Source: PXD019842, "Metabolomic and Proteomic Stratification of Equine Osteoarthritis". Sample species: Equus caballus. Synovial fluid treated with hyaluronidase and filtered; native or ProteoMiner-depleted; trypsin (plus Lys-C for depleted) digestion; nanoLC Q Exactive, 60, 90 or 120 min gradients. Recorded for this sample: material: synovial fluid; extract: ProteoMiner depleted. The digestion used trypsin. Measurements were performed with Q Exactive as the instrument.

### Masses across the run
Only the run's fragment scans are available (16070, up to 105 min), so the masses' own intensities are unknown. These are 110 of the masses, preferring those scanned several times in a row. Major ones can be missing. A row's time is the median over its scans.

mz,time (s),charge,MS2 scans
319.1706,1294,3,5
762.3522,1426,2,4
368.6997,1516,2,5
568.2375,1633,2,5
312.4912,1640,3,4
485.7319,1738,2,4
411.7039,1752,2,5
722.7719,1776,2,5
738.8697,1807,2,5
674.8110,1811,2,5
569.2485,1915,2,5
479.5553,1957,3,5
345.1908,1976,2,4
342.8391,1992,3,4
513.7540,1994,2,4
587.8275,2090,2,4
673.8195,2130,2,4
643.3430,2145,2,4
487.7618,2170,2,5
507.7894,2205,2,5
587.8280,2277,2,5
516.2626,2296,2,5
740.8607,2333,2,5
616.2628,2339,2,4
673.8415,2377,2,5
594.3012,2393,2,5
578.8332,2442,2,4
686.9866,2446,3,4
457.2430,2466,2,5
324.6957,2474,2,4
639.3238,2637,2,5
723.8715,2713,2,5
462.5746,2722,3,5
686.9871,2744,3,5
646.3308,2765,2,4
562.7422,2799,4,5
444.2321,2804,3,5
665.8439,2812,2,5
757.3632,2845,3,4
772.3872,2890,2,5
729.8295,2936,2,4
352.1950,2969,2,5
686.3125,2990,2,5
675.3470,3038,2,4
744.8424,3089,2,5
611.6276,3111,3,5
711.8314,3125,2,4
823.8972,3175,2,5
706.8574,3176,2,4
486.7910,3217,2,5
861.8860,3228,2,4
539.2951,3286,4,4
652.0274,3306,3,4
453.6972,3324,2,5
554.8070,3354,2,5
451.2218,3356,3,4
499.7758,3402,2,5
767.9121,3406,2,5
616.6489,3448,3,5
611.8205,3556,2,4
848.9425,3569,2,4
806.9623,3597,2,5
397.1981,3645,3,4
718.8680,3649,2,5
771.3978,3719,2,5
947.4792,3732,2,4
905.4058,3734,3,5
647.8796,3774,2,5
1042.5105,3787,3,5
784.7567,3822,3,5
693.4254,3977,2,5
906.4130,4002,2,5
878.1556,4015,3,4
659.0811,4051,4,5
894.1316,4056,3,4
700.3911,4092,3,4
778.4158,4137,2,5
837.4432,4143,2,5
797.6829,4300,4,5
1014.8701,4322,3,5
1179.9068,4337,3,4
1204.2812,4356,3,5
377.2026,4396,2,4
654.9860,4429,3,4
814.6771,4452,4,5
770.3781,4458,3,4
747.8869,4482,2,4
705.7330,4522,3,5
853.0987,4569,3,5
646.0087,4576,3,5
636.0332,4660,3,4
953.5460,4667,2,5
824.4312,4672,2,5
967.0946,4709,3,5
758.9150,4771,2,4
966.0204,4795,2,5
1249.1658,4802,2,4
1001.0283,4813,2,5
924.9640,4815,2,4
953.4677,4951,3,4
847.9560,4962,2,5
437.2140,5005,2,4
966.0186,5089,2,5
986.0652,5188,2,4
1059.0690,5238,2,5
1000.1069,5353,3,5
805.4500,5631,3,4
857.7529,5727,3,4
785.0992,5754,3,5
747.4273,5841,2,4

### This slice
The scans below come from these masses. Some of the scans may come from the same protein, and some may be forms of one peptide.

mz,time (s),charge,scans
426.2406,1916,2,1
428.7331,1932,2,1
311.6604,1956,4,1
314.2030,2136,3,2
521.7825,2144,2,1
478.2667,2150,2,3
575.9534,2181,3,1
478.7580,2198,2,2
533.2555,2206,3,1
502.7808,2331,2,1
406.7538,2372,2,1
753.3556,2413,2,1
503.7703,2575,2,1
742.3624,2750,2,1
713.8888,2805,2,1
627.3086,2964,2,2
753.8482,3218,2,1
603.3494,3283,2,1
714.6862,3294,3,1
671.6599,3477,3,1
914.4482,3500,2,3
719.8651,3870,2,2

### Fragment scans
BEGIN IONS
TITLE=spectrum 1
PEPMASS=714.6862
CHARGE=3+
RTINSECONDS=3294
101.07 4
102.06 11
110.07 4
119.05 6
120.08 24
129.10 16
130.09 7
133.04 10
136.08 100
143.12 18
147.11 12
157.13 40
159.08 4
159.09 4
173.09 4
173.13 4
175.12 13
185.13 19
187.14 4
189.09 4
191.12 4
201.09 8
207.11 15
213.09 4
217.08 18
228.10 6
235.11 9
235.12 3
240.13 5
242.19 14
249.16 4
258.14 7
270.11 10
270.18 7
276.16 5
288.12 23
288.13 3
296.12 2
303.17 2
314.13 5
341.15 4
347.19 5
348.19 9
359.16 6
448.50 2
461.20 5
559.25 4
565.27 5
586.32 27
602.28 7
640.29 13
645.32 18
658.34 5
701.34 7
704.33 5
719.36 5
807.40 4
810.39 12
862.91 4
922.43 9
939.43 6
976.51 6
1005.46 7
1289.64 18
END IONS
Peaks accounted for: 102.06 (Imm-E) | 120.08 (Imm-F) | 129.10 (y1-H2O) | 130.09 (y1-NH3) | 136.08 (Imm-Y) | 147.11 (y1) | 157.13 (a2) | 159.08 (int. AS) | 173.09 (int. EA-CO) | 185.13 (b2) | 189.09 (int. SE-CO) | 201.09 (int. EA) | 207.11 (int. YA-CO) | 213.09 (int. DP) | 217.08 (int. SE) | 235.11 (int. YA) | 240.13 (int. PAA) | 258.14 (y2-H2O) | 270.11 (int. ASE-H2O) | 276.16 (y2) | 288.12 (int. ASE) | 296.12 (int. PTD-H2O) | 314.13 (int. PTD) | 347.19 (y3) | 348.19 (b3) | 359.16 (int. ASEA) | 461.20 (int. FPTD) | 586.32 (y6) | 645.32 (y12++) | 701.34 (y7) | 704.33 (int. PTDFKD) | 862.91 (b16++) | 976.51 (y9) | 1289.64 (y12)
Proposed peptides: {"ALYASEAFPTDFKDPAAAEK": "99%"}

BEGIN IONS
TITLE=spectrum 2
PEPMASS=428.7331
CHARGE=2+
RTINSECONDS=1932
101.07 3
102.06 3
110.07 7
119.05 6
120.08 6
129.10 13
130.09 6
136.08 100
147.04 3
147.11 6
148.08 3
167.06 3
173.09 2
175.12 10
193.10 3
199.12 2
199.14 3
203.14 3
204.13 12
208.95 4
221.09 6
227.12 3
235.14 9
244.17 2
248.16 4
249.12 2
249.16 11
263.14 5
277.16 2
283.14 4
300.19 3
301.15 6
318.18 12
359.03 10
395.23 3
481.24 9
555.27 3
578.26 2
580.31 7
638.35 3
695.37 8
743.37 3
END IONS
Peaks accounted for: 129.10 (y1-H2O) | 130.09 (y1-NH3) | 136.08 (Imm-Y) | 147.11 (y1) | 204.13 (y2) | 235.14 (int. YV-CO) | 249.16 (a2) | 263.14 (int. YV) | 277.16 (b2) | 301.15 (y3-NH3) | 318.18 (y3) | 481.24 (y4) | 580.31 (y5) | 743.37 (y6)
Proposed peptides: {"IYVYNGK": "99%"}

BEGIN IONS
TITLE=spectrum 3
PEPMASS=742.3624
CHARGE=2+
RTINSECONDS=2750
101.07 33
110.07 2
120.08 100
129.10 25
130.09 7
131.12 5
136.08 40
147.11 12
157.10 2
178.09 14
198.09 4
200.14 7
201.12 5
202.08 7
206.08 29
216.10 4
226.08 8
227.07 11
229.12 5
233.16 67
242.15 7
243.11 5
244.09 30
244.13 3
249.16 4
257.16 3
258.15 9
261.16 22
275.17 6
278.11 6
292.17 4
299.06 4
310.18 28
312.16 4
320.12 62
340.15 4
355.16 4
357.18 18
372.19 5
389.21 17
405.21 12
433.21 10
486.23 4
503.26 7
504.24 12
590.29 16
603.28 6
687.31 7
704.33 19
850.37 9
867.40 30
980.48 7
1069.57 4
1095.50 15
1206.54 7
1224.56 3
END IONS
Peaks accounted for: 101.07 (Imm-Q) | 120.08 (Imm-F) | 129.10 (y1-H2O) | 130.09 (y1-NH3) | 136.08 (Imm-Y) | 147.11 (y1) | 201.12 (int. DI-CO) | 202.08 (int. NS) | 216.10 (int. QD-CO) | 229.12 (int. DI) | 233.16 (a2) | 242.15 (int. LQ) | 243.11 (int. NQ) | 244.09 (int. QD) | 257.16 (y2-H2O) | 258.15 (y2-NH3) | 261.16 (b2) | 275.17 (y2) | 278.11 (int. YN) | 357.18 (int. LQD) | 372.19 (b3-NH3) | 389.21 (b3) | 486.23 (b4-H2O) | 503.26 (y4) | 504.24 (b4) | 590.29 (y5) | 603.28 (y10-H2O++) | 687.31 (y6-NH3) | 704.33 (y6) | 850.37 (y7-NH3) | 867.40 (y7) | 980.48 (y8) | 1095.50 (b9) | 1206.54 (y10-NH3)
Proposed peptides: {"FLQDIYNSNNQK": "99%"}

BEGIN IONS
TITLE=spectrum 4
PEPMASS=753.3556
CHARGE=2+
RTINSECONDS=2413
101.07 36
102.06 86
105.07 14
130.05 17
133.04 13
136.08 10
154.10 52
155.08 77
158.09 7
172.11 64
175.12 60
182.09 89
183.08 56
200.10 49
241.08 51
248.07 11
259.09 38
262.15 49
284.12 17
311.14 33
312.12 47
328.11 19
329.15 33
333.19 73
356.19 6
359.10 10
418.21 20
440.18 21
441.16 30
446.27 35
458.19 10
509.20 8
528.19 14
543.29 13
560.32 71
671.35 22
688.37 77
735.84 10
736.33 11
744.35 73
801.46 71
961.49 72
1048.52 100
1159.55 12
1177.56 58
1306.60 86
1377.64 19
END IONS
Peaks accounted for: 101.07 (a1) | 102.06 (Imm-E) | 133.04 (Imm-C(cam)) | 158.09 (y1-NH3) | 172.11 (a2) | 175.12 (y1) | 182.09 (b2-H2O) | 183.08 (b2-NH3) | 200.10 (b2) | 241.08 (int. EE-H2O) | 248.07 (int. SC[Carbamidomethyl]) | 259.09 (int. EE) | 262.15 (y2) | 311.14 (b3-H2O) | 312.12 (b3-NH3) | 329.15 (b3) | 333.19 (y3) | 356.19 (int. LQN) | 440.18 (b4-H2O) | 441.16 (b4-NH3) | 446.27 (y4) | 458.19 (b4) | 528.19 (b5-NH3) | 543.29 (y5-NH3) | 560.32 (y5) | 671.35 (y6-NH3) | 688.37 (y6) | 744.35 (prec-H2O++) | 801.46 (y7) | 961.49 (y8) | 1048.52 (y9) | 1159.55 (y10-H2O) | 1177.56 (y10) | 1306.60 (y11) | 1377.64 (y12)
Proposed peptides: {"QAEESC[Carbamidomethyl]LQNLASR": "99%"}

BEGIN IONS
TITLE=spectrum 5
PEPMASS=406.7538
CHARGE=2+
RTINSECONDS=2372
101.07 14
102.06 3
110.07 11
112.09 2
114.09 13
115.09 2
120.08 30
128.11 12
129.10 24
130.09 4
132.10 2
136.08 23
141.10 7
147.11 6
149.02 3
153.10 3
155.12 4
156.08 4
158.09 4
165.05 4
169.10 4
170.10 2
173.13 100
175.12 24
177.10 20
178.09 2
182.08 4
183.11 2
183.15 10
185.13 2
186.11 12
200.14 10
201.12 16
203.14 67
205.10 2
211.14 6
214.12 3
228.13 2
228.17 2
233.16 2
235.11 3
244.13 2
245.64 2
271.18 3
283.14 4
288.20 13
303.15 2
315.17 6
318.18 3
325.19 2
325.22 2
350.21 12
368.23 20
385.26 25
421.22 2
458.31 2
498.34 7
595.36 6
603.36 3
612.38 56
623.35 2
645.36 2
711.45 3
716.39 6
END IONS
Peaks accounted for: 112.09 (Imm-R-NH3) | 158.09 (y1-NH3) | 173.13 (a2) | 175.12 (y1) | 183.11 (b2-H2O) | 183.15 (int. IP-CO) | 200.14 (int. NI-CO) | 201.12 (b2) | 211.14 (int. IP) | 214.12 (int. VN) | 228.13 (int. NI) | 271.18 (y2-NH3) | 288.20 (y2) | 315.17 (b3) | 325.19 (int. NIP) | 368.23 (y3-NH3) | 385.26 (y3) | 498.34 (y4) | 595.36 (y5-NH3) | 612.38 (y5) | 711.45 (y6)
Proposed peptides: {"TVNIPLR": "99%"}

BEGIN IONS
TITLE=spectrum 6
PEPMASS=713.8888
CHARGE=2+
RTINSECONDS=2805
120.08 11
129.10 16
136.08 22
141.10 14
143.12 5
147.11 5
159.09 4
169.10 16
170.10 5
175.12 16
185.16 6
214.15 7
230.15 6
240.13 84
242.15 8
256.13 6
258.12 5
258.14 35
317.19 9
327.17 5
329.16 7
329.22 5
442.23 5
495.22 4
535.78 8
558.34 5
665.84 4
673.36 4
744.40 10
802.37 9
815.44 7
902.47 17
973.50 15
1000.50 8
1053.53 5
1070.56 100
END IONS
Peaks accounted for: 141.10 (int. PA-CO) | 169.10 (int. PA) | 175.12 (y1) | 214.15 (int. LQ-CO) | 230.15 (a3) | 240.13 (b3-H2O) | 242.15 (int. LQ) | 256.13 (int. PAS) | 258.14 (b3) | 317.19 (y3) | 327.17 (int. PASA) | 535.78 (y11++) | 558.34 (y5) | 673.36 (y6) | 744.40 (y7) | 815.44 (y8) | 902.47 (y9) | 973.50 (y10) | 1053.53 (y11-NH3) | 1070.56 (y11)
Proposed peptides: {"GSLVPASAAN[Deamidated]LQAAR": "95%"}

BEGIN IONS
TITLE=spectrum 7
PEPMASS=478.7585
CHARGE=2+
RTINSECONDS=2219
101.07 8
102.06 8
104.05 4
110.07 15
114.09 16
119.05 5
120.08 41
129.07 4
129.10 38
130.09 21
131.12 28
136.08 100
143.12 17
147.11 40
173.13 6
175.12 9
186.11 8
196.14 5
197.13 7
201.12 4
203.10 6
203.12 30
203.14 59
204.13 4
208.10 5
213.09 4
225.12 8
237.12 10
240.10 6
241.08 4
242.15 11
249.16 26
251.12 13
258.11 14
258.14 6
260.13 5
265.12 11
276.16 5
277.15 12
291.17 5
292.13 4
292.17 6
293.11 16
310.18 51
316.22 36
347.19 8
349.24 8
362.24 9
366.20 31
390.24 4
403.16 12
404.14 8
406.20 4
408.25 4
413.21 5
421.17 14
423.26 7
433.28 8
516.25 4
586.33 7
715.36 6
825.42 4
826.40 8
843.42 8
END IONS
Peaks accounted for: 101.07 (Imm-Q) | 129.10 (y1-H2O) | 130.09 (y1-NH3) | 136.08 (Imm-Y) | 147.11 (y1) | 225.12 (b2-NH3) | 242.15 (b2) | 292.17 (y2-H2O) | 310.18 (y2) | 406.20 (int. Q[Deamidated]YI) | 421.17 (int. QQ[Deamidated]Y) | 423.26 (y3) | 516.25 (b4-H2O) | 586.33 (y4) | 715.36 (y5) | 826.40 (y6-NH3) | 843.42 (y6)
Proposed peptides: {"IQQ[Deamidated]YIYK": "99%"}

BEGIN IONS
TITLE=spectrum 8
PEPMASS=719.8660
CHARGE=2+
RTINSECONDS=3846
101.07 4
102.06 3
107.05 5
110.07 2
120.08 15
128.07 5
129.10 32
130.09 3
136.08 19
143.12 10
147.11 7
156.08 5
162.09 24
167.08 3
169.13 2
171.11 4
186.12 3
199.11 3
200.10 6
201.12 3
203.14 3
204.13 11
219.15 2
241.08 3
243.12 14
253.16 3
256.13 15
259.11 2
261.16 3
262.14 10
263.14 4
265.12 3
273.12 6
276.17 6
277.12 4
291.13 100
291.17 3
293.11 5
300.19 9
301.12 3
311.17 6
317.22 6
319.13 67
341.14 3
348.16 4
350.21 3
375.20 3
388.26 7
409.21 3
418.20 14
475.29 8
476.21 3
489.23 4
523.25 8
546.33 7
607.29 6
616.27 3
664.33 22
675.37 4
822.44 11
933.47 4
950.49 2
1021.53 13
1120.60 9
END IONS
Peaks accounted for: 101.07 (Imm-Q) | 102.06 (Imm-E) | 120.08 (Imm-F) | 128.07 (a1) | 129.10 (y1-H2O) | 130.09 (y1-NH3) | 136.08 (Imm-Y) | 143.12 (int. VA-CO) | 147.11 (y1) | 171.11 (int. VA) | 186.12 (y2-H2O) | 200.10 (int. AQ) | 204.13 (y2) | 259.11 (int. FE-H2O) | 263.14 (int. YV) | 277.12 (int. FE) | 291.13 (a2) | 300.19 (y3-NH3) | 301.12 (b2-H2O) | 317.22 (y3) | 319.13 (b2) | 348.16 (int. FEA) | 388.26 (y4) | 418.20 (b3) | 475.29 (y5) | 476.21 (int. AQFE) | 489.23 (b4) | 546.33 (y6) | 675.37 (y7) | 822.44 (y8) | 933.47 (y9-NH3) | 950.49 (y9) | 1021.53 (y10) | 1120.60 (y11)
Proposed peptides: {"[Delta:H(2)C(2)]-EYVAQFEASALGK": "90%"}

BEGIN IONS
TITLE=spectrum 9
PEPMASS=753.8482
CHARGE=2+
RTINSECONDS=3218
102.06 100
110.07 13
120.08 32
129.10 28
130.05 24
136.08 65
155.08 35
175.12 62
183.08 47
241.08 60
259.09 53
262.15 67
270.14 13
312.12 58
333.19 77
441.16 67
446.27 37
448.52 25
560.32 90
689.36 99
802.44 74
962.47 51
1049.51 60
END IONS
Relative to scan 4, this peptide measures about 0.99 Da heavier. Shared peaks include scan 4's y1, y2, y3, y4 and y5. Moved by the same mass: scan 4's y6 to 689.36, y7 to 802.44, y8 to 962.47, y9 to 1049.51.
Peaks accounted for: 102.06 (Imm-E) | 175.12 (y1) | 183.08 (b2-NH3) | 241.08 (int. EE-H2O) | 259.09 (int. EE) | 262.15 (y2) | 312.12 (b3-NH3) | 333.19 (y3) | 441.16 (b4-NH3) | 446.27 (y4) | 560.32 (y5) | 689.36 (y6) | 802.44 (y7) | 962.47 (y8) | 1049.51 (y9)
Proposed peptides: {"QAEESC[Carbamidomethyl]LQ[Deamidated]NLASR": "80%", "QAEESC[Carbamidomethyl]LQN[Deamidated]LASR": "15%"}
Too few site-determining ions to place the modification firmly.

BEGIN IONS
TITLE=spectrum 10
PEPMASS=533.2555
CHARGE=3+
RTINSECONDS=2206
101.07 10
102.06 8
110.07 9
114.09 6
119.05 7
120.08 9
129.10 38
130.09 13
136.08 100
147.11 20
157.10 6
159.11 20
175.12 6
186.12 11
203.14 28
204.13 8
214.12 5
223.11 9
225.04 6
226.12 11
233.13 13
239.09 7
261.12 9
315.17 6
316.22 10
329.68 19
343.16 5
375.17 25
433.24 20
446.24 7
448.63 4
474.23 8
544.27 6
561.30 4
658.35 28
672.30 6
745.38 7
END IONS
Peaks accounted for: 101.07 (Imm-Q) | 102.06 (Imm-E) | 129.10 (y1-H2O) | 130.09 (y1-NH3) | 136.08 (Imm-Y) | 147.11 (y1) | 186.12 (y2-H2O) | 204.13 (y2) | 214.12 (int. NV) | 226.12 (int. PQ) | 233.13 (a2) | 261.12 (b2) | 315.17 (y3-NH3) | 329.68 (y6++) | 343.16 (int. NVE) | 375.17 (b3) | 433.24 (y4) | 446.24 (a4) | 474.23 (b4) | 544.27 (y5-NH3) | 561.30 (y5) | 658.35 (y6) | 672.30 (b6-H2O) | 745.38 (y7)
Proposed peptides: {"PYNVESYSPQTQGK": "99%"}

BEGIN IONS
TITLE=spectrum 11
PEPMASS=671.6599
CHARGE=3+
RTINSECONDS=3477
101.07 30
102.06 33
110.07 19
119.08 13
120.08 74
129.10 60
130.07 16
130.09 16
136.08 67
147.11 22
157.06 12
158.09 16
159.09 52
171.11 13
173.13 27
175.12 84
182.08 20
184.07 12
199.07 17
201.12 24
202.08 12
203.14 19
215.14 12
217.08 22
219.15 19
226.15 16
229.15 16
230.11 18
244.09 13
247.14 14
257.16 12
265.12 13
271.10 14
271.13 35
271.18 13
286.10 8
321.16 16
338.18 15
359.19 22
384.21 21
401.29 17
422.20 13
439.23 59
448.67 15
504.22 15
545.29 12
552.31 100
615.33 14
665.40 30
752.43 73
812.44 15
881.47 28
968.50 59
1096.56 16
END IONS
Peaks accounted for: 101.07 (Imm-Q) | 102.06 (Imm-E) | 136.08 (Imm-Y) | 158.09 (y1-NH3) | 159.09 (Imm-W) | 171.11 (int. GL) | 173.13 (int. SI-CO) | 175.12 (y1) | 184.07 (b3-H2O) | 199.07 (int. SE-H2O) | 201.12 (int. SI) | 202.08 (b3) | 215.14 (int. LT) | 217.08 (int. SE) | 230.11 (int. TQ) | 265.12 (int. TY) | 271.10 (b4-H2O) | 321.16 (y2-NH3) | 338.18 (y2) | 422.20 (y3-NH3) | 439.23 (y3) | 552.31 (y4) | 665.40 (y5) | 752.43 (y6) | 881.47 (y7) | 968.50 (y8) | 1096.56 (y9)
Proposed peptides: {"GGSSGWGGGLTQSESIITYR": "99%"}

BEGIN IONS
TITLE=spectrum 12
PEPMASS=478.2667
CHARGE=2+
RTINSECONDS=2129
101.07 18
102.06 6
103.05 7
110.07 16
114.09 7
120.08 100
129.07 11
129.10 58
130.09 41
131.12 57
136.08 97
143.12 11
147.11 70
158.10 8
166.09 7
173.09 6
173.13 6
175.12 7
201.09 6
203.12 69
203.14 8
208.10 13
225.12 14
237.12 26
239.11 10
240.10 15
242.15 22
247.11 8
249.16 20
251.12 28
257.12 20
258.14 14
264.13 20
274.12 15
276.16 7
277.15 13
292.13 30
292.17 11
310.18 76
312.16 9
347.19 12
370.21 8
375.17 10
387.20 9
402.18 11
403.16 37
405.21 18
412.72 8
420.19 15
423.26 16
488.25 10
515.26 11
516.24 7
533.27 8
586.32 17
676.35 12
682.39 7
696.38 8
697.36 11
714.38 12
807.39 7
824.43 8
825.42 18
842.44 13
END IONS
Against scan 7, the neutral mass is about 0.98 Da lighter. Shared peaks include scan 7's b2, y1, y2, y3 and y4. Moved by the same mass: that scan's y5 to 714.38, y6 to 842.44.
Peaks accounted for: 101.07 (Imm-Q) | 129.10 (y1-H2O) | 130.09 (y1-NH3) | 136.08 (Imm-Y) | 147.11 (y1) | 225.12 (b2-NH3) | 242.15 (b2) | 292.17 (y2-H2O) | 310.18 (y2) | 370.21 (b3) | 405.21 (int. QYI) | 420.19 (int. QQY) | 423.26 (y3) | 515.26 (b4-H2O) | 516.24 (b4-NH3) | 533.27 (b4) | 586.32 (y4) | 697.36 (y5-NH3) | 714.38 (y5) | 825.42 (y6-NH3) | 842.44 (y6)
Proposed peptides: {"IQQYIYK": "99%"}

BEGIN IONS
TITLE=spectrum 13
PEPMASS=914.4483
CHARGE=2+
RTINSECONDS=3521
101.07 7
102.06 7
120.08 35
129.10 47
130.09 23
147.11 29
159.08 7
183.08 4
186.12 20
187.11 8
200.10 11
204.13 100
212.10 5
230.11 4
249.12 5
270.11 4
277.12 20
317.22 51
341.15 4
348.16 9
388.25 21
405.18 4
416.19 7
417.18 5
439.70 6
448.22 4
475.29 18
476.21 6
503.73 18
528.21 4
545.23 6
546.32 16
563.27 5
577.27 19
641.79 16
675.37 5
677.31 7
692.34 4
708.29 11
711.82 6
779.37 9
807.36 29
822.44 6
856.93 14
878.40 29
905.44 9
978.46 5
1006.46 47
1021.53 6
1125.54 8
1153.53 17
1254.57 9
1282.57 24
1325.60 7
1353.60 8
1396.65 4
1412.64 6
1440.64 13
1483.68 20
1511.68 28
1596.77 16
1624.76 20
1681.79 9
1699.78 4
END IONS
Compared with scan 8, this peptide measures about 389.16 Da heavier. Shared peaks include that scan's y2, y3, y4, y5, y6, y7, y8 and y10. Shifted by that mass: that scan's b2 to 708.29 (b6 here), b3 to 807.36 (b7 here), b4 to 878.40 (b8 here).
Peaks accounted for: 101.07 (Imm-Q) | 102.06 (Imm-E) | 120.08 (Imm-F) | 129.10 (y1-H2O) | 130.09 (y1-NH3) | 147.11 (y1) | 159.08 (int. AS) | 186.12 (y2-H2O) | 187.11 (y2-NH3) | 200.10 (int. AQ) | 204.13 (y2) | 212.10 (int. ASA-H2O) | 230.11 (int. ASA) | 249.12 (int. FE-CO) | 277.12 (int. FE) | 317.22 (y3) | 348.16 (int. FEA) | 388.25 (y4) | 405.18 (int. QFE) | 416.19 (b4) | 439.70 (b8++) | 475.29 (y5) | 476.21 (int. AQFE) | 503.73 (b9++) | 528.21 (b5-NH3) | 545.23 (b5) | 546.32 (y6) | 577.27 (b10++) | 641.79 (b11++) | 675.37 (y7) | 677.31 (b12++) | 708.29 (b6) | 711.82 (b13-H2O++) | 779.37 (a7) | 807.36 (b7) | 822.44 (y8) | 856.93 (y16++) | 878.40 (b8) | 905.44 (prec-H2O++) | 978.46 (a9) | 1006.46 (b9) | 1021.53 (y10) | 1125.54 (a10) | 1153.53 (b10) | 1254.57 (a11) | 1282.57 (b11) | 1325.60 (a12) | 1353.60 (b12) | 1412.64 (a13) | 1440.64 (b13) | 1483.68 (a14) | 1511.68 (b14) | 1596.77 (a15) | 1624.76 (b15) | 1681.79 (b16)
Proposed peptides: {"DSGREYVAQFEASALGK": "99%"}

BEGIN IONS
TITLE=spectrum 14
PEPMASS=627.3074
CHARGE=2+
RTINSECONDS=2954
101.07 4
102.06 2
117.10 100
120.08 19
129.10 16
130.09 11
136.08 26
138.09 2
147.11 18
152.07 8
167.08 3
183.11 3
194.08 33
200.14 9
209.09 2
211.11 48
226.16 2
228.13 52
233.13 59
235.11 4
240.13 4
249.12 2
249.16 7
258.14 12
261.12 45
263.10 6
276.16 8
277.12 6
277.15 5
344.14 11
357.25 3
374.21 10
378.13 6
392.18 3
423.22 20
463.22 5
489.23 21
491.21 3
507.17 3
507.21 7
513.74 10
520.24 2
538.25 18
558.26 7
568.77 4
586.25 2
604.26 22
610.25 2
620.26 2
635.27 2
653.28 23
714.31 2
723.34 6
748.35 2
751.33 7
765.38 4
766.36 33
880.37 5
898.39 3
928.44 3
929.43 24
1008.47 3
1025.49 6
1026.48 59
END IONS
Peaks accounted for: 101.07 (Imm-Q) | 120.08 (Imm-F) | 129.10 (y1-H2O) | 130.09 (y1-NH3) | 136.08 (Imm-Y) | 147.11 (y1) | 200.14 (a2) | 211.11 (b2-NH3) | 228.13 (b2) | 233.13 (int. PY-CO) | 235.11 (int. DF-CO) | 249.12 (int. FQ[Deamidated]-CO) | 249.16 (int. YL-CO) | 258.14 (y2-H2O) | 261.12 (int. PY) | 263.10 (int. DF) | 276.16 (y2) | 277.12 (int. FQ[Deamidated]) | 277.15 (int. YL) | 344.14 (int. LDD) | 374.21 (int. PYL) | 378.13 (int. DDF) | 392.18 (int. YLD) | 423.22 (y3) | 489.23 (int. PYLD) | 491.21 (int. LDDF) | 507.17 (int. DDFQ[Deamidated]) | 507.21 (int. YLDD) | 513.74 (y8++) | 520.24 (y4-H2O) | 538.25 (y4) | 568.77 (y9-H2O++) | 604.26 (int. PYLDD) | 635.27 (y5-H2O) | 653.28 (y5) | 748.35 (y6-H2O) | 751.33 (int. PYLDDF) | 766.36 (y6) | 929.43 (y7) | 1008.47 (y8-H2O) | 1026.48 (y8)
Proposed peptides: {"VQPYLDDFQ[Deamidated]K": "99%"}

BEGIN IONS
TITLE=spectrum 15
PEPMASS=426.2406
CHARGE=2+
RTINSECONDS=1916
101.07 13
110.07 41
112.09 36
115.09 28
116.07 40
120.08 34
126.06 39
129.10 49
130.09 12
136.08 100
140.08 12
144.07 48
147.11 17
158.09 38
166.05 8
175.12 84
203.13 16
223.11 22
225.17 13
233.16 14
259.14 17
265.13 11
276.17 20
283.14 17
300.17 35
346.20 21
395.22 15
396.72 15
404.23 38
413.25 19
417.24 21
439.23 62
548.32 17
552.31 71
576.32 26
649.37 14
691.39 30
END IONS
Peaks accounted for: 112.09 (Imm-R-NH3) | 136.08 (Imm-Y) | 158.09 (y1-NH3) | 175.12 (y1) | 259.14 (y2-NH3) | 276.17 (y2) | 283.14 (b3-NH3) | 300.17 (b3) | 413.25 (b4) | 417.24 (prec-H2O++) | 439.23 (y3) | 548.32 (a5) | 552.31 (y4) | 576.32 (b5)
Proposed peptides: {"KNGLYTR": "95%"}

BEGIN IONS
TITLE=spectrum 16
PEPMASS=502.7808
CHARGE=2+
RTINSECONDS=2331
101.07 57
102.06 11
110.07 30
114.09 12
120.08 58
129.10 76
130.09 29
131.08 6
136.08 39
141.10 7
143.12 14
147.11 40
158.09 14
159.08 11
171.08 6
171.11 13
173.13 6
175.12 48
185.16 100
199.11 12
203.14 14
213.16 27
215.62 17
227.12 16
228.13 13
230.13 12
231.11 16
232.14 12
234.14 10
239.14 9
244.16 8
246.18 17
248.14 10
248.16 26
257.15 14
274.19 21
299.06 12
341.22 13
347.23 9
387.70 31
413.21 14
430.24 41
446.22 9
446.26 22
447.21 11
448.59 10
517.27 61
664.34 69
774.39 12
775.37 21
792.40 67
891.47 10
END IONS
Peaks accounted for: 101.07 (Imm-Q) | 120.08 (Imm-F) | 131.08 (int. TG-CO) | 158.09 (y1-NH3) | 159.08 (int. TG) | 171.11 (int. PT-CO) | 175.12 (y1) | 185.16 (a2) | 199.11 (int. PT) | 213.16 (b2) | 215.62 (y4++) | 228.13 (int. VQ) | 232.14 (y2) | 341.22 (b3) | 387.70 (y7-H2O++) | 413.21 (y4-NH3) | 430.24 (y4) | 517.27 (y5) | 664.34 (y6) | 774.39 (y7-H2O) | 775.37 (y7-NH3) | 792.40 (y7) | 891.47 (y8)
Proposed peptides: {"IVQFSPTGR": "99%"}

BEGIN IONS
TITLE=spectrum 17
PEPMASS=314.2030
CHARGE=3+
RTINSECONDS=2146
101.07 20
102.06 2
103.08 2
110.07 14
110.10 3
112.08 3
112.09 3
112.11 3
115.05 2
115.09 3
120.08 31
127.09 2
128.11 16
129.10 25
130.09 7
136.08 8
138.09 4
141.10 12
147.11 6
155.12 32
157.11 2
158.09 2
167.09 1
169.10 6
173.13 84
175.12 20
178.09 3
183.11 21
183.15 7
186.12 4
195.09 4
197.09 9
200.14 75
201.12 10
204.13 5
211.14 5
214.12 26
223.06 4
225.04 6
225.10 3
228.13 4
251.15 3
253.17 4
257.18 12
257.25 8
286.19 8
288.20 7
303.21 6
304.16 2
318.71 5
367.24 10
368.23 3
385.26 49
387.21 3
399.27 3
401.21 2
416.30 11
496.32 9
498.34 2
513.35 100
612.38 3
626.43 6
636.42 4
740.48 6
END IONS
Relative to scan 5, the neutral mass is about 128.09 Da heavier. Recurring here: that scan's b2. Shifted by that mass: that scan's y1 to 303.21 (y2 here), y2 to 416.30 (y3 here), y3 to 513.35 (y4 here), y4 to 626.43 (y5 here), y5 to 740.48 (y6 here).
Peaks accounted for: 112.09 (Imm-R-NH3) | 129.10 (y1-H2O) | 130.09 (y1-NH3) | 147.11 (y1) | 173.13 (a2) | 183.11 (b2-H2O) | 183.15 (int. IP-CO) | 186.12 (int. VN-CO) | 200.14 (y3-NH3++) | 201.12 (b2) | 211.14 (int. IP) | 214.12 (int. VN) | 228.13 (int. NI) | 257.18 (y4++) | 286.19 (y2-NH3) | 303.21 (y2) | 367.24 (int. PLR) | 399.27 (y3-NH3) | 416.30 (y3) | 496.32 (y4-NH3) | 513.35 (y4) | 626.43 (y5) | 740.48 (y6)
Proposed peptides: {"TVNIPLRK": "99%"}

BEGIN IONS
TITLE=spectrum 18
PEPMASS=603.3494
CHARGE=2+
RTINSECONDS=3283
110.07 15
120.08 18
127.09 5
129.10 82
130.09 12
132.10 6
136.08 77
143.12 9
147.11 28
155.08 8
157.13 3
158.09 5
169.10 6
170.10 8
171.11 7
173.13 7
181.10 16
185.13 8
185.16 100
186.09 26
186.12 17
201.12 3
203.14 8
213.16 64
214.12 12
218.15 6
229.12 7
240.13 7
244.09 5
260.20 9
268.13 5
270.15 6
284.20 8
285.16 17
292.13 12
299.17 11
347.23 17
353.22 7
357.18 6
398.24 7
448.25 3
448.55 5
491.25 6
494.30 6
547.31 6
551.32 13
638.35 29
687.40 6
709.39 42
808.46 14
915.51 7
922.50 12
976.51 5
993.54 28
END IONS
Peaks accounted for: 120.08 (Imm-F) | 129.10 (y1-H2O) | 130.09 (y1-NH3) | 143.12 (int. VA-CO) | 147.11 (y1) | 157.13 (int. LA-CO) | 158.09 (int. AN-CO) | 171.11 (int. VA) | 173.13 (int. SL-CO) | 185.13 (int. LA) | 185.16 (a2) | 186.09 (int. AN) | 186.12 (int. NV-CO) | 201.12 (int. SL) | 213.16 (b2) | 214.12 (int. NV) | 260.20 (y2) | 284.20 (b3) | 285.16 (int. ANV) | 292.13 (int. SGF) | 299.17 (int. LAN) | 347.23 (y3) | 398.24 (b4) | 494.30 (y4) | 551.32 (y5) | 638.35 (y6) | 709.39 (y7) | 808.46 (y8) | 922.50 (y9) | 976.51 (y10-NH3) | 993.54 (y10)
Proposed peptides: {"VLANVASGFSLK": "99%"}

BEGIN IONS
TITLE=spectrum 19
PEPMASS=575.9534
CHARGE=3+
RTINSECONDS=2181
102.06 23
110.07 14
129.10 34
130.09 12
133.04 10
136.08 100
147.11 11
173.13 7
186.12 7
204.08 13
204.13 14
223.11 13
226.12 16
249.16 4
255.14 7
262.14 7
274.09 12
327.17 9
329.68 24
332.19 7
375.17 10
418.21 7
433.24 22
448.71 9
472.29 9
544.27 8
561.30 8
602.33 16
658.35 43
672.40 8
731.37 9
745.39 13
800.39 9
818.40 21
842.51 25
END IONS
Relative to scan 10, the neutral mass is about 128.09 Da heavier. The peaks in common include that scan's y1, y2, y4, y5, y6, y6++ and y7. Shifted by that mass: that scan's b4 to 602.33 (b5 here).
Peaks accounted for: 102.06 (Imm-E) | 129.10 (y1-H2O) | 130.09 (y1-NH3) | 136.08 (Imm-Y) | 147.11 (y1) | 186.12 (y2-H2O) | 204.13 (y2) | 226.12 (int. PQ) | 327.17 (int. PQT) | 329.68 (y6++) | 332.19 (y3) | 375.17 (int. PYN) | 433.24 (y4) | 544.27 (y5-NH3) | 561.30 (y5) | 602.33 (b5) | 658.35 (y6) | 731.37 (b6) | 745.39 (y7) | 800.39 (b7-H2O) | 818.40 (b7)
Proposed peptides: {"KPYNVESYSPQTQGK": "99%"}

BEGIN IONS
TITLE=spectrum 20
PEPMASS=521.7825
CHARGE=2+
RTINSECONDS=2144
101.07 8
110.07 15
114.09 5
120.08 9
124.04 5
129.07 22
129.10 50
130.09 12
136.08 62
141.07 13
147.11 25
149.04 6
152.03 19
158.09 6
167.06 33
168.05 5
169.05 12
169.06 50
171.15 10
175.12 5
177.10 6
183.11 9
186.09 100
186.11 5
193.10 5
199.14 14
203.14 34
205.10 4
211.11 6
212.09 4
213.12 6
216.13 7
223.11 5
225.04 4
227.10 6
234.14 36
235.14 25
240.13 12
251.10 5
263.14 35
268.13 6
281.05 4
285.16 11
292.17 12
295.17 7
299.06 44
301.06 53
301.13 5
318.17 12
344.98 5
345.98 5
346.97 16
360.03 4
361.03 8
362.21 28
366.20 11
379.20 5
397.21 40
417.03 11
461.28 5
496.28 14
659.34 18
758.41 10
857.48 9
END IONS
Peaks accounted for: 101.07 (Imm-Q) | 129.10 (y1-H2O) | 130.09 (y1-NH3) | 136.08 (Imm-Y) | 147.11 (y1) | 158.09 (a2) | 169.06 (b2-NH3) | 186.09 (b2) | 216.13 (y2-H2O) | 234.14 (y2) | 268.13 (b3-NH3) | 285.16 (b3) | 362.21 (int. VVY) | 379.20 (y3-H2O) | 397.21 (y3) | 461.28 (int. VVYV) | 496.28 (y4) | 659.34 (y5) | 758.41 (y6) | 857.48 (y7)
Proposed peptides: {"GQVVYVYSK": "99%"}

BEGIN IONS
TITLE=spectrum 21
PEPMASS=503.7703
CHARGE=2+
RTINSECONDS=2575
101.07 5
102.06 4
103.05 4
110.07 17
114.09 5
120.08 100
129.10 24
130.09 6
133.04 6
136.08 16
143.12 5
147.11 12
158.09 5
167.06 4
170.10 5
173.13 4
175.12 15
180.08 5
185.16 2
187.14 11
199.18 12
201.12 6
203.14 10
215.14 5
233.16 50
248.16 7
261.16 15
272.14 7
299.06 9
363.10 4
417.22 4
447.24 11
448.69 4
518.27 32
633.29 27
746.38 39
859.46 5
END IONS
Peaks accounted for: 101.07 (Imm-Q) | 120.08 (Imm-F) | 158.09 (y1-NH3) | 175.12 (y1) | 233.16 (a2) | 261.16 (b2) | 272.14 (y2-NH3) | 417.22 (y3) | 518.27 (y4) | 633.29 (y5) | 746.38 (y6) | 859.46 (y7)
Proposed peptides: {"FLIDTQNR": "99%"}

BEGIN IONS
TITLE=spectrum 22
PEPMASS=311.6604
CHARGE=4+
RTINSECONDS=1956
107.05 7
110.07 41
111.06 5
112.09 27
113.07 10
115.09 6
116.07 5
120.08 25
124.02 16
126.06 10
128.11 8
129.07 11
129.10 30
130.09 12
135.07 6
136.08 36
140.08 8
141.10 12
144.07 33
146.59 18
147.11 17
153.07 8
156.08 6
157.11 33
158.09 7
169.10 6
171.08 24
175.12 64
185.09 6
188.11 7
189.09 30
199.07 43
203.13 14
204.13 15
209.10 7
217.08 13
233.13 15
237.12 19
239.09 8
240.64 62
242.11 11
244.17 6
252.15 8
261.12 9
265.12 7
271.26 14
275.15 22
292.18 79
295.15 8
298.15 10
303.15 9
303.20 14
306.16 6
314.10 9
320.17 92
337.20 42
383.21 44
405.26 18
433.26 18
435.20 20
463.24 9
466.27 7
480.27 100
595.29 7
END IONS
Peaks accounted for: 110.07 (Imm-H) | 112.09 (Imm-R-NH3) | 136.08 (Imm-Y) | 141.10 (int. PA-CO) | 157.11 (y1-H2O) | 158.09 (y1-NH3) | 169.10 (int. PA) | 175.12 (y1) | 189.09 (int. DT-CO) | 199.07 (int. DT-H2O) | 209.10 (int. AH) | 217.08 (int. DT) | 240.64 (y4++) | 292.18 (a2) | 295.15 (y2-NH3) | 298.15 (y5++) | 303.15 (b2-NH3) | 306.16 (int. PAH) | 320.17 (b2) | 383.21 (y3) | 405.26 (a3) | 433.26 (b3) | 463.24 (y4-NH3) | 480.27 (y4) | 595.29 (y5)
Proposed peptides: {"RYIDTDPAHR": "99%"}

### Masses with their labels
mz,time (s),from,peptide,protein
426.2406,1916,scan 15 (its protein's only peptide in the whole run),KNGLYTR,SDK2 (rests on one peptide)
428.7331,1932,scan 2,IYVYNGK,GPLD1
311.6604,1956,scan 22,RYIDTDPAHR,GSN
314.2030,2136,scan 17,TVNIPLRK,C1QB
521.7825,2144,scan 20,GQVVYVYSK,MIA
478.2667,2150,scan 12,IQQYIYK,SMB domain-containing protein (F6VTD3)
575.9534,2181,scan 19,KPYNVESYSPQTQGK,C8B
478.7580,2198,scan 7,IQQ[Deamidated]YIYK,SMB domain-containing protein (F6VTD3)
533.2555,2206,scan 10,PYNVESYSPQTQGK,C8B
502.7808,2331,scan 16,IVQFSPTGR,Precursor peptide (Q28390)
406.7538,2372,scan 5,TVNIPLR,C1QB
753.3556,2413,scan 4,QAEESC[Carbamidomethyl]LQNLASR,APOA2
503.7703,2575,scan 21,FLIDTQNR,CD109
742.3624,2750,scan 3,FLQDIYNSNNQK,FGG
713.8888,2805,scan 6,GSLVPASAAN[Deamidated]LQAAR,ITIH1
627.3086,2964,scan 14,VQPYLDDFQ[Deamidated]K,APOA1
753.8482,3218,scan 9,QAEESC[Carbamidomethyl]LQ[Deamidated]NLASR (site uncertain),APOA2
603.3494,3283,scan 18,VLANVASGFSLK,KLKB1
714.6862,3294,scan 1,ALYASEAFPTDFKDPAAAEK,SERPINA3
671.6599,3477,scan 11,GGSSGWGGGLTQSESIITYR,C8A
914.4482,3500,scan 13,DSGREYVAQFEASALGK,APOA1
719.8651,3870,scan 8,[Delta:H(2)C(2)]-EYVAQFEASALGK,APOA1

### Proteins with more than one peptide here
- Scans 5 and 17: 2 peptides of Adiponectin A (C1QB, F7BUV8). These scans cover residues 128-135 of its 252 residues.
- Scans 8, 13 and 14: 3 peptides of Apolipoprotein A-I (APOA1, A0A9L0RR06). These scans cover residues 47-63 and 120-129 of its 251 residues.
- Scans 10 and 19: 2 peptides of Complement component C8 beta chain (C8B, A0A3Q2LBD1). These scans cover residues 212-226 of its 590 residues.